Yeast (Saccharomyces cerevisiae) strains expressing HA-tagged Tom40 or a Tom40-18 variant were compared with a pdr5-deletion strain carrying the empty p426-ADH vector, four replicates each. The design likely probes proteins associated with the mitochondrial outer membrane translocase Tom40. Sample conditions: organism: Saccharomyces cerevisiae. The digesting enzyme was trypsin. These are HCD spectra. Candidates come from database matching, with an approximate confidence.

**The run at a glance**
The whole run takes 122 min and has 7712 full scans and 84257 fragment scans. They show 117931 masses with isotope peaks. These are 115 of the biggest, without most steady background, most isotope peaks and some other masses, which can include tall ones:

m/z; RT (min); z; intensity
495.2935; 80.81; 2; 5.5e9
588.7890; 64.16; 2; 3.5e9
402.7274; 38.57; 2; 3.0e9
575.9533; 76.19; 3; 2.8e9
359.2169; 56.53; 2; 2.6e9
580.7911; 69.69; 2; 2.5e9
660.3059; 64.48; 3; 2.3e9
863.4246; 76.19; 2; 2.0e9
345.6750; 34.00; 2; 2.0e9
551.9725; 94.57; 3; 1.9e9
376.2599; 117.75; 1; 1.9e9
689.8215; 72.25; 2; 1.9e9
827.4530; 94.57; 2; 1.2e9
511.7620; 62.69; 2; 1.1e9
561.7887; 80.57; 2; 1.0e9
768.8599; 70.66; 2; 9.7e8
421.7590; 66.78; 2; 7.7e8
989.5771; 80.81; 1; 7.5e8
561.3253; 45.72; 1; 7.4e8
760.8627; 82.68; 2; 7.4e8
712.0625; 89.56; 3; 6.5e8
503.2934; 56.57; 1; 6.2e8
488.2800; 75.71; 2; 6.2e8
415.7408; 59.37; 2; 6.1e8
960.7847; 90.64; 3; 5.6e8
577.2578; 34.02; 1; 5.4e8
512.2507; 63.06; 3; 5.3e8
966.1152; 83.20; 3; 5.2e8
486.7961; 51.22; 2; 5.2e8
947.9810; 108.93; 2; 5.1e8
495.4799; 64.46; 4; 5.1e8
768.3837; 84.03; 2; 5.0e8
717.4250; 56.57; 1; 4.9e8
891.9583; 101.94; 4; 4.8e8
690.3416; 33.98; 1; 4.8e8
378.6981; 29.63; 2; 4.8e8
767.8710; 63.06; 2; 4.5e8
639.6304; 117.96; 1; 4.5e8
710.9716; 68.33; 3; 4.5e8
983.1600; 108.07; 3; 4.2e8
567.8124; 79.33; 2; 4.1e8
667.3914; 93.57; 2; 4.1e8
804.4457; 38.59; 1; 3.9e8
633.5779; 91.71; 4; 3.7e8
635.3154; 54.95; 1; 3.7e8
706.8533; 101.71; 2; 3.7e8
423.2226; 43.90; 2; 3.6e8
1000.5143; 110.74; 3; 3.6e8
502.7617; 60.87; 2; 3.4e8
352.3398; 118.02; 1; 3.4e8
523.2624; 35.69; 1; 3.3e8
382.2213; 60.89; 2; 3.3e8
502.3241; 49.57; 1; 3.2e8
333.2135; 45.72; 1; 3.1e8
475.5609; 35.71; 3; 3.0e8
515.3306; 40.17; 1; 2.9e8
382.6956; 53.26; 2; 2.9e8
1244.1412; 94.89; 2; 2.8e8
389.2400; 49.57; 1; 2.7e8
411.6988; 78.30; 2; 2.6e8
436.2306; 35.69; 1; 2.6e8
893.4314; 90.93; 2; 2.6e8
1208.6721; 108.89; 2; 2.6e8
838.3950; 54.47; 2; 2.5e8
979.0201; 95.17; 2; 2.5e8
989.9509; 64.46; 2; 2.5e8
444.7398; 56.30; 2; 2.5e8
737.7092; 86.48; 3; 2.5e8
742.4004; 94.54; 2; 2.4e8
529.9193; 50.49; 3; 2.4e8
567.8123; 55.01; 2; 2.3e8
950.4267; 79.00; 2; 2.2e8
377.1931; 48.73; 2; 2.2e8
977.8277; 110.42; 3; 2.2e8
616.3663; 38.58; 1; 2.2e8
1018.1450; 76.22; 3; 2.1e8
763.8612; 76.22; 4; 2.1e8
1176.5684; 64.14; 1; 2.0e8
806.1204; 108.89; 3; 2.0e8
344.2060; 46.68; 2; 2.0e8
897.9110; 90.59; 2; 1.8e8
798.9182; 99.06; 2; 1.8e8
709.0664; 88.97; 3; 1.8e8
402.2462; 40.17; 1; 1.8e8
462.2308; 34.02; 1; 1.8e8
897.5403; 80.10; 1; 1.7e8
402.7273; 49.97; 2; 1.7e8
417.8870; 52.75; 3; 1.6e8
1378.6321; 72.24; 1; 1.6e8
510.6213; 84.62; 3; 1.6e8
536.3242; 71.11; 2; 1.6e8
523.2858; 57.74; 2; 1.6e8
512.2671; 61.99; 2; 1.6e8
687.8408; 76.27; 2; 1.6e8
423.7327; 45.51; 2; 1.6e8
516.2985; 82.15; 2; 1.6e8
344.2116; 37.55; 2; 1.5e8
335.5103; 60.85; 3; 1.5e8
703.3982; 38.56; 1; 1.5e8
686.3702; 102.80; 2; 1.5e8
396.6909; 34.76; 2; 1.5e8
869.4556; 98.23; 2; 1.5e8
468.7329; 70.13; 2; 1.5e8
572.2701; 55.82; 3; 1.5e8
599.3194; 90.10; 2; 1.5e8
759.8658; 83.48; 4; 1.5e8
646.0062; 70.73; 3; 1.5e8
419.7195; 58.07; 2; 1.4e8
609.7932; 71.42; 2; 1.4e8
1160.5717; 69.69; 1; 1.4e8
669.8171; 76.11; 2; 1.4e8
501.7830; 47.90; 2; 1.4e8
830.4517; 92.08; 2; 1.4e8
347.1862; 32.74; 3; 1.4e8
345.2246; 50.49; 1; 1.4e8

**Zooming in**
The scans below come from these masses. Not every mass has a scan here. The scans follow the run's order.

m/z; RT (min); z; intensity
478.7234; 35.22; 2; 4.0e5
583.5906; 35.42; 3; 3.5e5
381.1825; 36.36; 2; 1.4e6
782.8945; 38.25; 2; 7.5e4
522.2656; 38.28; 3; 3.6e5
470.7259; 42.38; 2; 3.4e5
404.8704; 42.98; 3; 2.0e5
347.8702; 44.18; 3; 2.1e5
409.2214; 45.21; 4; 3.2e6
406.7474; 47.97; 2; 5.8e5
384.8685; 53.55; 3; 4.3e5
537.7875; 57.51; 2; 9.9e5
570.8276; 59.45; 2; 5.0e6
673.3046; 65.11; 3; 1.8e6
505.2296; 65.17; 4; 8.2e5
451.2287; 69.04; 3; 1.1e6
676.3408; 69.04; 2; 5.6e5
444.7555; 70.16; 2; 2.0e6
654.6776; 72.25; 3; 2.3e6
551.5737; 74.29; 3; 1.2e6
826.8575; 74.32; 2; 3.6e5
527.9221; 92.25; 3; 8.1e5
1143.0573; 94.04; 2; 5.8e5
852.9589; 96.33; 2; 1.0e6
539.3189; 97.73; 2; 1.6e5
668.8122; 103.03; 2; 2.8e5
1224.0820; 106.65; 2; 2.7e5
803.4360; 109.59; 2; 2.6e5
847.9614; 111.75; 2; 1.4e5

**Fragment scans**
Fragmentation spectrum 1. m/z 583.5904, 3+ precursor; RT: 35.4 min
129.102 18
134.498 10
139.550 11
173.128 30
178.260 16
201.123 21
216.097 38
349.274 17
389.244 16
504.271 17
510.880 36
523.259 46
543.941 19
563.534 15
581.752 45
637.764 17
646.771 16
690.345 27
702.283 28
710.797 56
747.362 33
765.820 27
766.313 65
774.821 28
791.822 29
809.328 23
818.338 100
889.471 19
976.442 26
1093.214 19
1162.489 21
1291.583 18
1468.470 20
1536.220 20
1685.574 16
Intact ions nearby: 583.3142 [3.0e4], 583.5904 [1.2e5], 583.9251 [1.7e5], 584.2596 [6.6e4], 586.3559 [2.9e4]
Peak labels:
389.244	y3
504.271	y4
690.345	y6
747.362	y7
976.442	y9
1162.489	y11
581.752	y11 2+
710.797	y13 2+
774.821	y14 2+
818.338	y15 2+
201.123	b2
129.102	y1-H2O
637.764	y12-NH3 2+
702.283	y13-NH3 2+
765.820	y14-H2O 2+
766.313	y14-NH3 2+
809.328	y15-H2O 2+
173.128	a2
216.097	internal-SQ
Sequences that fit:
1) ISQEEGEDNGGEDNKK (99%)

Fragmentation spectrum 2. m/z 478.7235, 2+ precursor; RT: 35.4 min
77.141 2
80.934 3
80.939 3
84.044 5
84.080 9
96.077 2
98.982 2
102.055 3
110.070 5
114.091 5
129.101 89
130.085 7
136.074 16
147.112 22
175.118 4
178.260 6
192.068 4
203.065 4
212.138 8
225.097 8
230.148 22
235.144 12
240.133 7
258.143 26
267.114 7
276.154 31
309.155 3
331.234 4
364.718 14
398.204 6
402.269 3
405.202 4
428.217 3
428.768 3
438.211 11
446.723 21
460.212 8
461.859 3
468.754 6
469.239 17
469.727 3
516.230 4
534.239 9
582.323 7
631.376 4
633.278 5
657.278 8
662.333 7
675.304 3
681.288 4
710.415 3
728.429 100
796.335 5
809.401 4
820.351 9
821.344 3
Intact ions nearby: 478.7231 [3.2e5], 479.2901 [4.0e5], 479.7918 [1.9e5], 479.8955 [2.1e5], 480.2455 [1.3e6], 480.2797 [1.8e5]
Peak labels:
147.112	y1
276.154	y2
534.239	y4
662.333	y5
809.401	y6
681.288	b5
129.101	y1-H2O
130.085	y1-NH3
258.143	y2-H2O
516.230	y4-H2O
267.114	a2
446.723	p-CH4SO 2+
84.044	Imm-E-H2O
84.080	Imm-K-NH3
102.055	Imm-E
Sequences that fit:
1) M[Oxidation]FKEEEK (99%)

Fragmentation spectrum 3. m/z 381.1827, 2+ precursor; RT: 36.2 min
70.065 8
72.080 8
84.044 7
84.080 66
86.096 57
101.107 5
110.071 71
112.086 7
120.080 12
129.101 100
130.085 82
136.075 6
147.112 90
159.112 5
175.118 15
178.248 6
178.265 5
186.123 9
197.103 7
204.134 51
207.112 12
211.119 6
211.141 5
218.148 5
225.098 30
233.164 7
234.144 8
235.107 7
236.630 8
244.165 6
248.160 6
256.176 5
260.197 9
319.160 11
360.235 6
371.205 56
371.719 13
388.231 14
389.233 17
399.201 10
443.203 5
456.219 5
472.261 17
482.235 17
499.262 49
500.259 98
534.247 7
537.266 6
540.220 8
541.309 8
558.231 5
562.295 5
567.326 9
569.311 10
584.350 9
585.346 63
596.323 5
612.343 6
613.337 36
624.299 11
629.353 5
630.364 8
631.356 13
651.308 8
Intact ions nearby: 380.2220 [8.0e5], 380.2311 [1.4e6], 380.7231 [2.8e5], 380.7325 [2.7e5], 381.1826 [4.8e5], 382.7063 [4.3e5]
Peak labels:
147.112	y1
204.134	y2
319.160	y3
537.266	y5
624.299	y6
225.098	b2
443.203	b4
558.231	b5
129.101	y1-H2O
130.085	y1-NH3
186.123	y2-H2O
540.220	b5-H2O
197.103	a2
84.080	Imm-K-NH3
101.107	Imm-K
110.071	Imm-H
120.080	Imm-F
Sequences that fit:
1) HSFADGK (99%)

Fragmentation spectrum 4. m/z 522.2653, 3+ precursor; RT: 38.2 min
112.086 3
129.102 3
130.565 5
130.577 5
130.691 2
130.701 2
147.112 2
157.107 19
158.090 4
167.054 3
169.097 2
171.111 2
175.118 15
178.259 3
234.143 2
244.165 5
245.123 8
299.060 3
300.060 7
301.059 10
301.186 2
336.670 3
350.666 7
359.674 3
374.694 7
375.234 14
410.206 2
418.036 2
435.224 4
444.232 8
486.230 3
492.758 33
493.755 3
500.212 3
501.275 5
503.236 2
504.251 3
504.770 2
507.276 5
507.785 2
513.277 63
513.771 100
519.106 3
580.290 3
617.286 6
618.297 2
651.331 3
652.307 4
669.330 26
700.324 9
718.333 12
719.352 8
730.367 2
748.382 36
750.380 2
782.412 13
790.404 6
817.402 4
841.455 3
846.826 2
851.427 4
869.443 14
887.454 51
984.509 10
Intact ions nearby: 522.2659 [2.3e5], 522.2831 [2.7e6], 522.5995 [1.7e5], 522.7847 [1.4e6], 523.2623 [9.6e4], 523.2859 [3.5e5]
Peak labels:
147.112	y1
234.143	y2
580.290	y6
651.331	y7
748.382	y8
374.694	y8 2+
503.236	b5
617.286	b6
718.333	b7
359.674	b7 2+
817.402	b8
129.102	y1-H2O
730.367	y8-H2O
700.324	b7-H2O
350.666	b7-H2O 2+
Sequences that fit:
1) KEGSTNTVPATSASSK (99%)
Apparently also in the isolation window: RPASGAEISR (2+, m/z 522.28): y1 175.118, y3 375.234, b7 669.330, b8 782.412, y8 790.404, b9 869.443, y9 887.454

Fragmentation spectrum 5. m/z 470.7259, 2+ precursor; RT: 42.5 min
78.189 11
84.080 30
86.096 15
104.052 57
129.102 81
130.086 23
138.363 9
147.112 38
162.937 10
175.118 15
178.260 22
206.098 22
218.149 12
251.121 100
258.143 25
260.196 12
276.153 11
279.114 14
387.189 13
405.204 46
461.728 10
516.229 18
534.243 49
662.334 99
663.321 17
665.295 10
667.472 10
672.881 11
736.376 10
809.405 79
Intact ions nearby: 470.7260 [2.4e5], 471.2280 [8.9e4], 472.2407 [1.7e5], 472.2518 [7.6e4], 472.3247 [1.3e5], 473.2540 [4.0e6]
Compared with scan 2, this peptide measures about 16.00 Da lighter. Recurring here: that scan's y1, y2, y4, y5 and y6. Moved by the same mass: that scan's b5 to 665.295.
Peak labels:
147.112	y1
276.153	y2
405.204	y3
534.243	y4
662.334	y5
809.405	y6
279.114	b2
665.295	b5
129.102	y1-H2O
130.086	y1-NH3
258.143	y2-H2O
387.189	y3-H2O
516.229	y4-H2O
251.121	a2
461.728	p-H2O 2+
84.080	Imm-K-NH3
104.052	Imm-M
Sequences that fit:
1) MFKEEEK (99%)

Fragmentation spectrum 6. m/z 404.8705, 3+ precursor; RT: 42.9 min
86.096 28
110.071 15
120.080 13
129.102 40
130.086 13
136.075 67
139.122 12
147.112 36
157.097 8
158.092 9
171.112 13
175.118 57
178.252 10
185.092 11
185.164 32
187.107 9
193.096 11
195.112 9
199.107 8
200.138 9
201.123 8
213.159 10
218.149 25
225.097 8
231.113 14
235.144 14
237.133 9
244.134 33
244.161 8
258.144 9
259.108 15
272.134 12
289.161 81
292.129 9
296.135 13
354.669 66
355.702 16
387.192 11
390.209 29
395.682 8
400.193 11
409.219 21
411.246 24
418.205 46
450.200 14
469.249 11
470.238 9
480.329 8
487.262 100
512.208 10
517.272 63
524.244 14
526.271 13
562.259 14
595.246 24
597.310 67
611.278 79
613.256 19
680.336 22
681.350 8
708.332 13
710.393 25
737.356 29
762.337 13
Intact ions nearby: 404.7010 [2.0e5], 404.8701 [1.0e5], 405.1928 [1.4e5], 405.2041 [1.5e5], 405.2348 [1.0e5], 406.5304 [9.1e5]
Peak labels:
175.118	y1
390.209	y3
487.262	y4
244.134	y4 2+
296.135	b3
512.208	b5
613.256	b6
158.092	y1-NH3
469.249	y4-H2O
470.238	y4-NH3
595.246	b6-H2O
708.332	b7-H2O
354.669	b7-H2O 2+
86.096	Imm-L/I
110.071	Imm-H
Sequences that fit:
1) ASHSETLPSQR (99%)
Apparently also in the isolation window: AGYVENR (2+, m/z 404.70): y2 289.161, b3 292.129, y3 418.205, y4 517.272, y5 680.336, y6 737.356

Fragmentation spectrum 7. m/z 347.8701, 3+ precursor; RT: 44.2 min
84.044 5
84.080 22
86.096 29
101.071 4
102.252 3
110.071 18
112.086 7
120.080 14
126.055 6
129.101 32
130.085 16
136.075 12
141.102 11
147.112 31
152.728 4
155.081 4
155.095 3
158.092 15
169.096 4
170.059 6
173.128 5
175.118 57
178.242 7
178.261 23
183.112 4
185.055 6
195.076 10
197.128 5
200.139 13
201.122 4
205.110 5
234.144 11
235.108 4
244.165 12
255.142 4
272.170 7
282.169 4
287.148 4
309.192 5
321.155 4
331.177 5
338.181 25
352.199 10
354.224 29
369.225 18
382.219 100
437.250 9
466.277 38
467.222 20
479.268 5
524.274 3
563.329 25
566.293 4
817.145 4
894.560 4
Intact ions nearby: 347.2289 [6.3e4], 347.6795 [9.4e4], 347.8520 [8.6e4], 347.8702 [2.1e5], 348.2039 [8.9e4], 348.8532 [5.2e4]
Peak labels:
175.118	y1
272.170	y2
369.225	y3
466.277	y4
563.329	y5
282.169	y5 2+
382.219	b4
479.268	b5
158.092	y1-NH3
255.142	y2-NH3
352.199	y3-NH3
354.224	a4
112.086	Imm-R-NH3
Sequences that fit:
1) RGPAPPPPPR (99%)

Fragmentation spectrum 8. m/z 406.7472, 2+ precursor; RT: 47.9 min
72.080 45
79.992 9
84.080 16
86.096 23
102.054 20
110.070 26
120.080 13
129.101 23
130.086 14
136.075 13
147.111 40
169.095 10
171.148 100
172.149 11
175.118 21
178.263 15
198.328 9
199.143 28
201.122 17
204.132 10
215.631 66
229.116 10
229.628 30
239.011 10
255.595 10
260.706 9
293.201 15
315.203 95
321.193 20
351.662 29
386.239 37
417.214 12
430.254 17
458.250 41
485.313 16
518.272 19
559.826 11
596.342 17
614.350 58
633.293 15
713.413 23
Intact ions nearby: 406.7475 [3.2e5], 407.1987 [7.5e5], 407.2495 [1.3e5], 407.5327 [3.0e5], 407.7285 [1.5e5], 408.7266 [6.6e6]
Peak labels:
147.111	y1
315.203	y3
386.239	y4
485.313	y5
614.350	y6
713.413	y7
199.143	b2
129.101	y1-H2O
130.086	y1-NH3
201.122	y2-NH3
596.342	y6-H2O
171.148	a2
169.095	internal-AP
229.116	internal-VE
72.080	Imm-V
84.080	Imm-K-NH3
102.054	Imm-E
172.149	a2 isotope
Sequences that fit:
1) VVEVAPAK (99%)

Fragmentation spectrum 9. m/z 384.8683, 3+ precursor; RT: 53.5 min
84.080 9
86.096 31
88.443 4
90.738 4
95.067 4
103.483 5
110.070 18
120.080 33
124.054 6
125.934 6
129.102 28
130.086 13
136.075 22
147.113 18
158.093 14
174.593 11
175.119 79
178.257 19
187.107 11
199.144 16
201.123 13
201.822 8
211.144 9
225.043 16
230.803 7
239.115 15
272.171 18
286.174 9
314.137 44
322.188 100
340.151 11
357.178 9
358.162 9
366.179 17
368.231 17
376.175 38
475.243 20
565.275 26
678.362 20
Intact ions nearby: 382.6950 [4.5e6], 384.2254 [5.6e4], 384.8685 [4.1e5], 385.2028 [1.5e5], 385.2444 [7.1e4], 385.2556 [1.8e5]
Peak labels:
175.119	y1
322.188	y2
565.275	y4
678.362	y5
239.115	b2
376.175	b3
475.243	b4
158.093	y1-NH3
358.162	b3-H2O
357.178	internal-IQD
86.096	Imm-L/I
110.070	Imm-H
120.080	Imm-F
Sequences that fit:
1) HTHVIQDFR (99%)

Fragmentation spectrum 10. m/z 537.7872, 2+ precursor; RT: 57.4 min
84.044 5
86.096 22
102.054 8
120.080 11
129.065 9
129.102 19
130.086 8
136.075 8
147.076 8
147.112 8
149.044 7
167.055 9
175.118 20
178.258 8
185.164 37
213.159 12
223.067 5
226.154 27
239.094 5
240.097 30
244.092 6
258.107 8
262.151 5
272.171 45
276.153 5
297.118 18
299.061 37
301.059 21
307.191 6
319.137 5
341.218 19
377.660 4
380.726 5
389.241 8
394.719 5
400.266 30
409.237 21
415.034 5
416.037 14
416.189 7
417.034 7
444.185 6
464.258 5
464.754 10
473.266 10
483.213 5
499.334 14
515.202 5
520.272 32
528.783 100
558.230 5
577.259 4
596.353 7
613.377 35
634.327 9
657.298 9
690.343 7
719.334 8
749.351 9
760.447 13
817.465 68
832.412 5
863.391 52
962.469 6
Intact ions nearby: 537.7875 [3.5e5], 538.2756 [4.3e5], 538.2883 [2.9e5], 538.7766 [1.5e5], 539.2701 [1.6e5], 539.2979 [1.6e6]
Peak labels:
175.118	y1
272.171	y2
400.266	y3
499.334	y4
613.377	y5
307.191	y5 2+
760.447	y6
380.726	y6 2+
817.465	y7
409.237	y7 2+
473.266	y8 2+
258.107	b2
596.353	y5-NH3
464.754	y8-NH3 2+
240.097	b2-H2O
297.118	b3-H2O
444.185	b4-H2O
558.230	b5-H2O
657.298	b6-H2O
102.054	a1
528.783	p-H2O 2+
226.154	internal-KP
319.137	internal-GFN
84.044	Imm-E-H2O
120.080	Imm-F
Sequences that fit:
1) EQGFNVKPR (99%)

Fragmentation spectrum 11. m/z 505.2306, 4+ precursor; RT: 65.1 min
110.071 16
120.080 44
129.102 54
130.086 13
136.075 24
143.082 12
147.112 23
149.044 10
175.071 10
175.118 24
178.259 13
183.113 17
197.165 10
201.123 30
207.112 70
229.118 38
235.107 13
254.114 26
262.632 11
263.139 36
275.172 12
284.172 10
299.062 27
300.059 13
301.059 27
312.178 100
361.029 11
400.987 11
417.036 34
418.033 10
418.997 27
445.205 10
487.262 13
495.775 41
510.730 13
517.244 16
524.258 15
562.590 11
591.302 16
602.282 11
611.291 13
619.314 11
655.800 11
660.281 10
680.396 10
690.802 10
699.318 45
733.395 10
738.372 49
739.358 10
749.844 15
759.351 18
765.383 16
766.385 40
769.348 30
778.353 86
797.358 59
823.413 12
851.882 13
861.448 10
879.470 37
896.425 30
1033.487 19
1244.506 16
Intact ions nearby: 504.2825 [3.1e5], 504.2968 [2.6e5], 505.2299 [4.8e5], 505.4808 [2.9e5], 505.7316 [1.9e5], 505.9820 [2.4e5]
Peak labels:
175.118	y1
312.178	y2
524.258	y4
262.632	y4 2+
611.291	y5
797.358	y7
896.425	y8
1033.487	y9
517.244	y9 2+
655.800	y11 2+
699.318	y12 2+
749.844	y13 2+
778.353	y14 2+
851.882	y15 2+
229.118	b2
254.114	y4-NH3 2+
690.802	y12-NH3 2+
769.348	y14-H2O 2+
445.205	b4-H2O
602.282	b11-H2O 2+
201.123	a2
207.112	internal-SF-CO
235.107	internal-SF
110.071	Imm-H
120.080	Imm-F
136.075	Imm-Y
Sequences that fit:
1) IDSFGTSNYHVGESPDHR (99%)

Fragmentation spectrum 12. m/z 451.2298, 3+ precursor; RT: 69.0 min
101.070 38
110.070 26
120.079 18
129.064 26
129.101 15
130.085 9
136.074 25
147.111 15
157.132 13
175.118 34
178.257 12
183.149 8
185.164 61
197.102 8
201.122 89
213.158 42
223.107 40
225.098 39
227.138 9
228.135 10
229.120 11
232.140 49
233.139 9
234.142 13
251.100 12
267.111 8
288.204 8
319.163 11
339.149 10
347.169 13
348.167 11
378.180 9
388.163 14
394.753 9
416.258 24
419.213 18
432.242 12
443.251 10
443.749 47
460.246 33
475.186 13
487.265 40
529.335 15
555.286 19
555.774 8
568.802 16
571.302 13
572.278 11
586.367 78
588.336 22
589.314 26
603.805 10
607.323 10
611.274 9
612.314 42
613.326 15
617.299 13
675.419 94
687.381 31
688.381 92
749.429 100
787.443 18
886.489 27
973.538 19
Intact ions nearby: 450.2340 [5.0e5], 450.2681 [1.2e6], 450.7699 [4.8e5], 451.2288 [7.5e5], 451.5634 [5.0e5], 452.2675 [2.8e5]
Peak labels:
175.118	y1
288.204	y2
416.258	y3
586.367	y5
749.429	y6
886.489	y7
443.749	y7 2+
973.538	y8
487.265	y8 2+
568.802	y9 2+
612.314	y10 2+
129.064	b2
603.805	y10-NH3 2+
101.070	a2
388.163	internal-YSH
110.070	Imm-H
136.074	Imm-Y
Sequences that fit:
1) GASYSHYGIQIR (99%)

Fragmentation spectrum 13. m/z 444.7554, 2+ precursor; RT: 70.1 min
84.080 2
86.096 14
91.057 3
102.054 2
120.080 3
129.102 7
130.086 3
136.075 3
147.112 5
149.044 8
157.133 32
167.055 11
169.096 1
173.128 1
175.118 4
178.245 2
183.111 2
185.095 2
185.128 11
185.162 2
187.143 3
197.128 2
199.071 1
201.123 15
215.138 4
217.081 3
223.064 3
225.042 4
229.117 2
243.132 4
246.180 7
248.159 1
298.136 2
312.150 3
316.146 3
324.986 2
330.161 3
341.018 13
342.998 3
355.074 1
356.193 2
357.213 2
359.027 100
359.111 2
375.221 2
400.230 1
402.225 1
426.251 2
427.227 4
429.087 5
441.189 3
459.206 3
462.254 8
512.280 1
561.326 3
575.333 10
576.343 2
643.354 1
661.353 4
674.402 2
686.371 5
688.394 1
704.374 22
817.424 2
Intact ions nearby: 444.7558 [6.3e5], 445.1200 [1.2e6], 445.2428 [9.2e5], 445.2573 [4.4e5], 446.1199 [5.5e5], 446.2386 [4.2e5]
Peak labels:
147.112	y1
246.180	y2
375.221	y3
462.254	y4
575.333	y5
704.374	y6
185.128	b2
129.102	y1-H2O
130.086	y1-NH3
357.213	y3-H2O
686.371	y6-H2O
400.230	y7-H2O 2+
157.133	a2
298.136	internal-SEV-H2O
316.146	internal-SEV
459.206	internal-ELSE
84.080	Imm-K-NH3
86.096	Imm-L/I
102.054	Imm-E
Sequences that fit:
1) ALELSEVK (99%)

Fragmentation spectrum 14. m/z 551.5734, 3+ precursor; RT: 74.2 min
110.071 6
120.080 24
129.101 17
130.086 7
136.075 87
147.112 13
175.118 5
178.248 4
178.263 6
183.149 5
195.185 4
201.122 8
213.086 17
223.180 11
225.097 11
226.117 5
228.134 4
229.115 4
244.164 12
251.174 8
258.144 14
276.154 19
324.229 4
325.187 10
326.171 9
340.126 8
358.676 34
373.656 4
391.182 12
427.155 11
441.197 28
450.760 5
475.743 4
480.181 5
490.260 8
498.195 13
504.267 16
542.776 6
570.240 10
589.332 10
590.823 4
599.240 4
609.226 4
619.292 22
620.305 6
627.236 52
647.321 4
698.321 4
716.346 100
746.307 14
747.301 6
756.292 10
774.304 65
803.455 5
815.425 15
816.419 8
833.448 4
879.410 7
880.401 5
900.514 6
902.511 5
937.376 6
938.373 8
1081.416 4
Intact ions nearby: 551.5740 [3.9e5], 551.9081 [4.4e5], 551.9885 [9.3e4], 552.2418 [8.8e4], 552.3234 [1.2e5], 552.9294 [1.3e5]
Peak labels:
147.112	y1
276.154	y2
391.182	y3
504.267	y4
619.292	y5
716.346	y6
358.676	y6 2+
879.410	y7
340.126	b3
427.155	b4
498.195	b5
627.236	b6
774.304	b7
937.376	b8
129.101	y1-H2O
130.086	y1-NH3
258.144	y2-H2O
480.181	b5-H2O
609.226	b6-H2O
756.292	b7-H2O
599.240	a6
746.307	a7
213.086	internal-PD
225.097	internal-SH
326.171	internal-PDI
441.197	internal-PDID
570.240	internal-PDIDE
110.071	Imm-H
120.080	Imm-F
136.075	Imm-Y
Sequences that fit:
1) DSHSAEFYPDIDEK (99%)

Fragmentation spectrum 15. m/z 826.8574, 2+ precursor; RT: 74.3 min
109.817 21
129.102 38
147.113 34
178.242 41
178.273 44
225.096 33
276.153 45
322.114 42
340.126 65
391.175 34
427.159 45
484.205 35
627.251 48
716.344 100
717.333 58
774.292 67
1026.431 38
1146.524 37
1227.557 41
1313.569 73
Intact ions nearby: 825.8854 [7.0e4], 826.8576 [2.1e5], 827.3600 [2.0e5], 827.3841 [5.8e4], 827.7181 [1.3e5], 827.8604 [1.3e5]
The same neutral mass as scan 14, at another charge and at about the same time. Shared peaks include that scan's b3, b4, b7, y1, y2, y3 and y6.
Peak labels:
147.113	y1
276.153	y2
391.175	y3
716.344	y6
1313.569	y11
340.126	b3
427.159	b4
774.292	b7
129.102	y1-H2O
322.114	b3-H2O
225.096	internal-SH
Sequences that fit:
1) DSHSAEFYPDIDEK (99%)

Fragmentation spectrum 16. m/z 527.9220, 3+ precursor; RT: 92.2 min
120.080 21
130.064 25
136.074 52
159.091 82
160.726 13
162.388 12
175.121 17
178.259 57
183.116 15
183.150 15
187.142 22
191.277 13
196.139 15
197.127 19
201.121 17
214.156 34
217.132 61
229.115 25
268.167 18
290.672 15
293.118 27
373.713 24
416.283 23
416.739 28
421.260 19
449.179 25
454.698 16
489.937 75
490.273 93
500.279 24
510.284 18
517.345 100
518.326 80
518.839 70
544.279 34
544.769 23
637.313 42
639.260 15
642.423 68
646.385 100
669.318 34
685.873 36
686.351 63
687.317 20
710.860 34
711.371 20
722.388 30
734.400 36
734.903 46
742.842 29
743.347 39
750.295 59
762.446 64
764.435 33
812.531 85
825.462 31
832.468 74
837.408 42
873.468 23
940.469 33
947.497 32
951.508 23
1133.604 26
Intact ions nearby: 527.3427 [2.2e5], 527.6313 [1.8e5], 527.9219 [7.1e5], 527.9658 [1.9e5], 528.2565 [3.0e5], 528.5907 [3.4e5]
Peak labels:
517.345	y4
646.385	y5
832.468	y6
416.739	y6 2+
947.497	y7
669.318	y10 2+
742.842	y11 2+
449.179	b4
750.295	b6
217.132	a2
500.279	internal-ETLR
120.080	Imm-F
159.091	Imm-W
743.347	y11 2+ isotope
Sequences that fit:
1) PFGM[Oxidation]WDWETLRK (99%)

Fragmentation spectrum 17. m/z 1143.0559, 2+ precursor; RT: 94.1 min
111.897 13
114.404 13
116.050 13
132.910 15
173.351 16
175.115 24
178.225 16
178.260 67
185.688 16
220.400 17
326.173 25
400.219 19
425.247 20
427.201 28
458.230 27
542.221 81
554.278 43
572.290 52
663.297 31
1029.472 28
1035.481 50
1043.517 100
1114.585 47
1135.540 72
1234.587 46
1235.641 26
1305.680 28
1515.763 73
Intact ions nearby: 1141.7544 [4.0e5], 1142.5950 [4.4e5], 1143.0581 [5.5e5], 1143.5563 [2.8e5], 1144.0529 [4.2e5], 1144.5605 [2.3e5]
Peak labels:
175.115	y1
663.297	y5
1135.540	y10
1234.587	y11
1515.763	y14
326.173	b3
Sequences that fit:
1) EVPSNQDPLAVSASNLPEFDR (90%)

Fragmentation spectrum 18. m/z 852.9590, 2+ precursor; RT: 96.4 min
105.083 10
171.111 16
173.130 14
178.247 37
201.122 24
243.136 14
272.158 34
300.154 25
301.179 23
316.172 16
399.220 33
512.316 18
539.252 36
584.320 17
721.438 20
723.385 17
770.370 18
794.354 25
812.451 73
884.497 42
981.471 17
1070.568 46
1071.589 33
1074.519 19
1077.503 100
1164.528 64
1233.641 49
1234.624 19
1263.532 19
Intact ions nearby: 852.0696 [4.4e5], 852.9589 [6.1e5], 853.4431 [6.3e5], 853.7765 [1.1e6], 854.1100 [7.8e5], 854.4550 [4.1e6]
Peak labels: no ion series assigned
Sequences that fit: no reliable match

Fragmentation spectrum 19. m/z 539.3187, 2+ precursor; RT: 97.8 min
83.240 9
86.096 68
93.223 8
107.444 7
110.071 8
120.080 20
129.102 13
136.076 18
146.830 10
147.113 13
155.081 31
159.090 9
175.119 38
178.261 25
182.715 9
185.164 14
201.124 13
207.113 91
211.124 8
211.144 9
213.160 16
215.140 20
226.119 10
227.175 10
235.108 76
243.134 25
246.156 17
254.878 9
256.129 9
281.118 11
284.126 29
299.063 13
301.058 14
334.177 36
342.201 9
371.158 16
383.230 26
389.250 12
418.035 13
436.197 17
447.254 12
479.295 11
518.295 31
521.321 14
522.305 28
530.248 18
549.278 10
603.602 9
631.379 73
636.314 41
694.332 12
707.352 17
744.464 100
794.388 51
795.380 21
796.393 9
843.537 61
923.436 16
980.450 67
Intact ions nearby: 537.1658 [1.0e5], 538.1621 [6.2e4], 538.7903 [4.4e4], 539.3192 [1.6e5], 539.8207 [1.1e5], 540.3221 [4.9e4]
Peak labels:
175.119	y1
389.250	y3
518.295	y4
631.379	y5
744.464	y6
843.537	y7
235.108	b2
334.177	b3
207.113	a2
185.164	internal-VL-CO
213.160	internal-VL
215.140	internal-TL
227.175	internal-LI
243.134	internal-IE
86.096	Imm-L/I
120.080	Imm-F
Sequences that fit:
1) SFVLIETLR (99%)

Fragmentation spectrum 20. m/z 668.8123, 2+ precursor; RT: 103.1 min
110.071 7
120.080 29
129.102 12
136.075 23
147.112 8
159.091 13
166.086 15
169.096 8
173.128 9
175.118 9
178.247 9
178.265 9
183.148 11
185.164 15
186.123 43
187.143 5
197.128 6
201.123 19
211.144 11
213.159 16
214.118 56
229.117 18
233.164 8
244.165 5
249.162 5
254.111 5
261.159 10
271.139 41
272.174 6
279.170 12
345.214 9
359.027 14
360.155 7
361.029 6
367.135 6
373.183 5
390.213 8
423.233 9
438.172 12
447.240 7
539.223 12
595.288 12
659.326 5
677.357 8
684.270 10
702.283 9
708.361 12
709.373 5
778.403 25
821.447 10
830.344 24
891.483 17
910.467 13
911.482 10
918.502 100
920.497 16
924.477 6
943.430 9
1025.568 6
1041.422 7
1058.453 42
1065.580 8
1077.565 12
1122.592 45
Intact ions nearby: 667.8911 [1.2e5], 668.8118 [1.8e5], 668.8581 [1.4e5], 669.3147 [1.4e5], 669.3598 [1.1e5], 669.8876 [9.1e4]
Peak labels:
166.086	y1
279.170	y2
367.135	b3
438.172	b4
539.223	b5
702.283	b6
830.344	b7
943.430	b8
1058.453	b9
261.159	y2-H2O
684.270	b6-H2O
1041.422	b9-NH3
110.071	Imm-H
120.080	Imm-F
136.075	Imm-Y
Sequences that fit:
1) DNHATYQLDLF (99%)

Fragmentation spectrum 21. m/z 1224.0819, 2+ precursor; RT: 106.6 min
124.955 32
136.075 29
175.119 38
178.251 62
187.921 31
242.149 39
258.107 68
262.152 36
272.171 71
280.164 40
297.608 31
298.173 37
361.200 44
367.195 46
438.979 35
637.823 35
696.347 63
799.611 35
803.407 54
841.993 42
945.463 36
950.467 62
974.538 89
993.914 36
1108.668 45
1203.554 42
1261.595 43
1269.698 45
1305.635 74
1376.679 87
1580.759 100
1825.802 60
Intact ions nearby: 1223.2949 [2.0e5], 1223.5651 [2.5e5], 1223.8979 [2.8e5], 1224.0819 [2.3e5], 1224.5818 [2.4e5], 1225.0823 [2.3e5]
Peak labels:
175.119	y1
361.200	y2
974.538	y9
1305.635	y12
1376.679	y13
1580.759	y15
242.149	b3
136.075	Imm-Y
Sequences that fit:
1) GAIFAYDEGFATDDGTLATAVWR (90%)

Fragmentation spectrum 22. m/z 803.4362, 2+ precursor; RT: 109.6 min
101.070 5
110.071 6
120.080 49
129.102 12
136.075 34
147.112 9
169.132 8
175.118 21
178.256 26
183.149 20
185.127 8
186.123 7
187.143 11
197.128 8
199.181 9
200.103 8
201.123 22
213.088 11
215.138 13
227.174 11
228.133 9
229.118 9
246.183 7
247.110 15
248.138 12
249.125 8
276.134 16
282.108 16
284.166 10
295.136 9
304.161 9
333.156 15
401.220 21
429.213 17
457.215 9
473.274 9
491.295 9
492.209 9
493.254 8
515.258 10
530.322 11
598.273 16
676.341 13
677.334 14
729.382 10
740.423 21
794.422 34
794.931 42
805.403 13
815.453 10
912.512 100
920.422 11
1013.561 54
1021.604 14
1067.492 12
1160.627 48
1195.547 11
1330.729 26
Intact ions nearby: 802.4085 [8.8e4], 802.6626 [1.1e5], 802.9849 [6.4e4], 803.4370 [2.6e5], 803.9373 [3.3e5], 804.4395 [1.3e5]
Peak labels:
175.118	y1
304.161	y2
530.322	y4
815.453	y7
912.512	y8
1013.561	y9
1160.627	y10
1330.729	y12
276.134	b2
333.156	b3
429.213	b4-NH3
676.341	b6-H2O
677.334	b6-NH3
101.070	a1
248.138	a2
794.422	p-H2O 2+
794.931	p-NH3 2+
199.181	internal-IL-CO
201.123	internal-DI-CO
227.174	internal-IL
229.118	internal-DI
120.080	Imm-F
Sequences that fit:
1) QFGLFTPIGDILER (99%)

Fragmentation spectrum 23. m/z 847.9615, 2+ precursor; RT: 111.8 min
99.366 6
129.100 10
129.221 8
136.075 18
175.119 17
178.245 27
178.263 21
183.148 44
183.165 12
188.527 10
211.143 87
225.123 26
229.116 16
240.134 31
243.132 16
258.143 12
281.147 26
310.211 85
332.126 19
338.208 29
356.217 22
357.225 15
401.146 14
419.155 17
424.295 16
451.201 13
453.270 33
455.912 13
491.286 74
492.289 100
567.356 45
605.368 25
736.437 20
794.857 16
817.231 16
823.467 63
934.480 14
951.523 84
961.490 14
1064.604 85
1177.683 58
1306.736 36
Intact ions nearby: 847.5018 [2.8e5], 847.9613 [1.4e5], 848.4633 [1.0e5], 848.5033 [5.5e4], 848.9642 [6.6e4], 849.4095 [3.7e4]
Peak labels:
175.119	y1
736.437	y6
823.467	y7
951.523	y8
1064.604	y9
1177.683	y10
1306.736	y11
258.143	b3
240.134	b3-H2O
332.126	internal-AME
338.208	internal-ELL-H2O
356.217	internal-ELL
136.075	Imm-Y
Sequences that fit:
1) VSAMELLQSYATLLR (99%)

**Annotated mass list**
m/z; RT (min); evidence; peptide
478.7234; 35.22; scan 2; M[Oxidation]FKEEEK
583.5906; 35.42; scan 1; ISQEEGEDNGGEDNKK
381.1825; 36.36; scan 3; HSFADGK
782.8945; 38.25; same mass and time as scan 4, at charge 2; KEGSTNTVPATSASSK
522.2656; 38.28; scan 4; KEGSTNTVPATSASSK
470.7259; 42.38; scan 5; MFKEEEK
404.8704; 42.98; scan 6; ASHSETLPSQR
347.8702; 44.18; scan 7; RGPAPPPPPR
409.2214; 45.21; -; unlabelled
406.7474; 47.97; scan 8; VVEVAPAK
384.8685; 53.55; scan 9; HTHVIQDFR
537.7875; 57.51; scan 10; EQGFNVKPR
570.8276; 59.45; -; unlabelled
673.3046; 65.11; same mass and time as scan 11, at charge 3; IDSFGTSNYHVGESPDHR
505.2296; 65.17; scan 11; IDSFGTSNYHVGESPDHR
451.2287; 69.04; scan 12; GASYSHYGIQIR
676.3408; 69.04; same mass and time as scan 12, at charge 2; GASYSHYGIQIR
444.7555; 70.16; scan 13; ALELSEVK
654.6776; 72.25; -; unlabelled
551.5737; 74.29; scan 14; DSHSAEFYPDIDEK
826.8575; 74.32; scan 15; DSHSAEFYPDIDEK
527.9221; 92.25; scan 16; PFGM[Oxidation]WDWETLRK
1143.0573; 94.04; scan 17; EVPSNQDPLAVSASNLPEFDR
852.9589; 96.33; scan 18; unlabelled
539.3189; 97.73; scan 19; SFVLIETLR
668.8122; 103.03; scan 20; DNHATYQLDLF
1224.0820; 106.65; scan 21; GAIFAYDEGFATDDGTLATAVWR
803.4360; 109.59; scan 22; QFGLFTPIGDILER
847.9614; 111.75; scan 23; VSAMELLQSYATLLR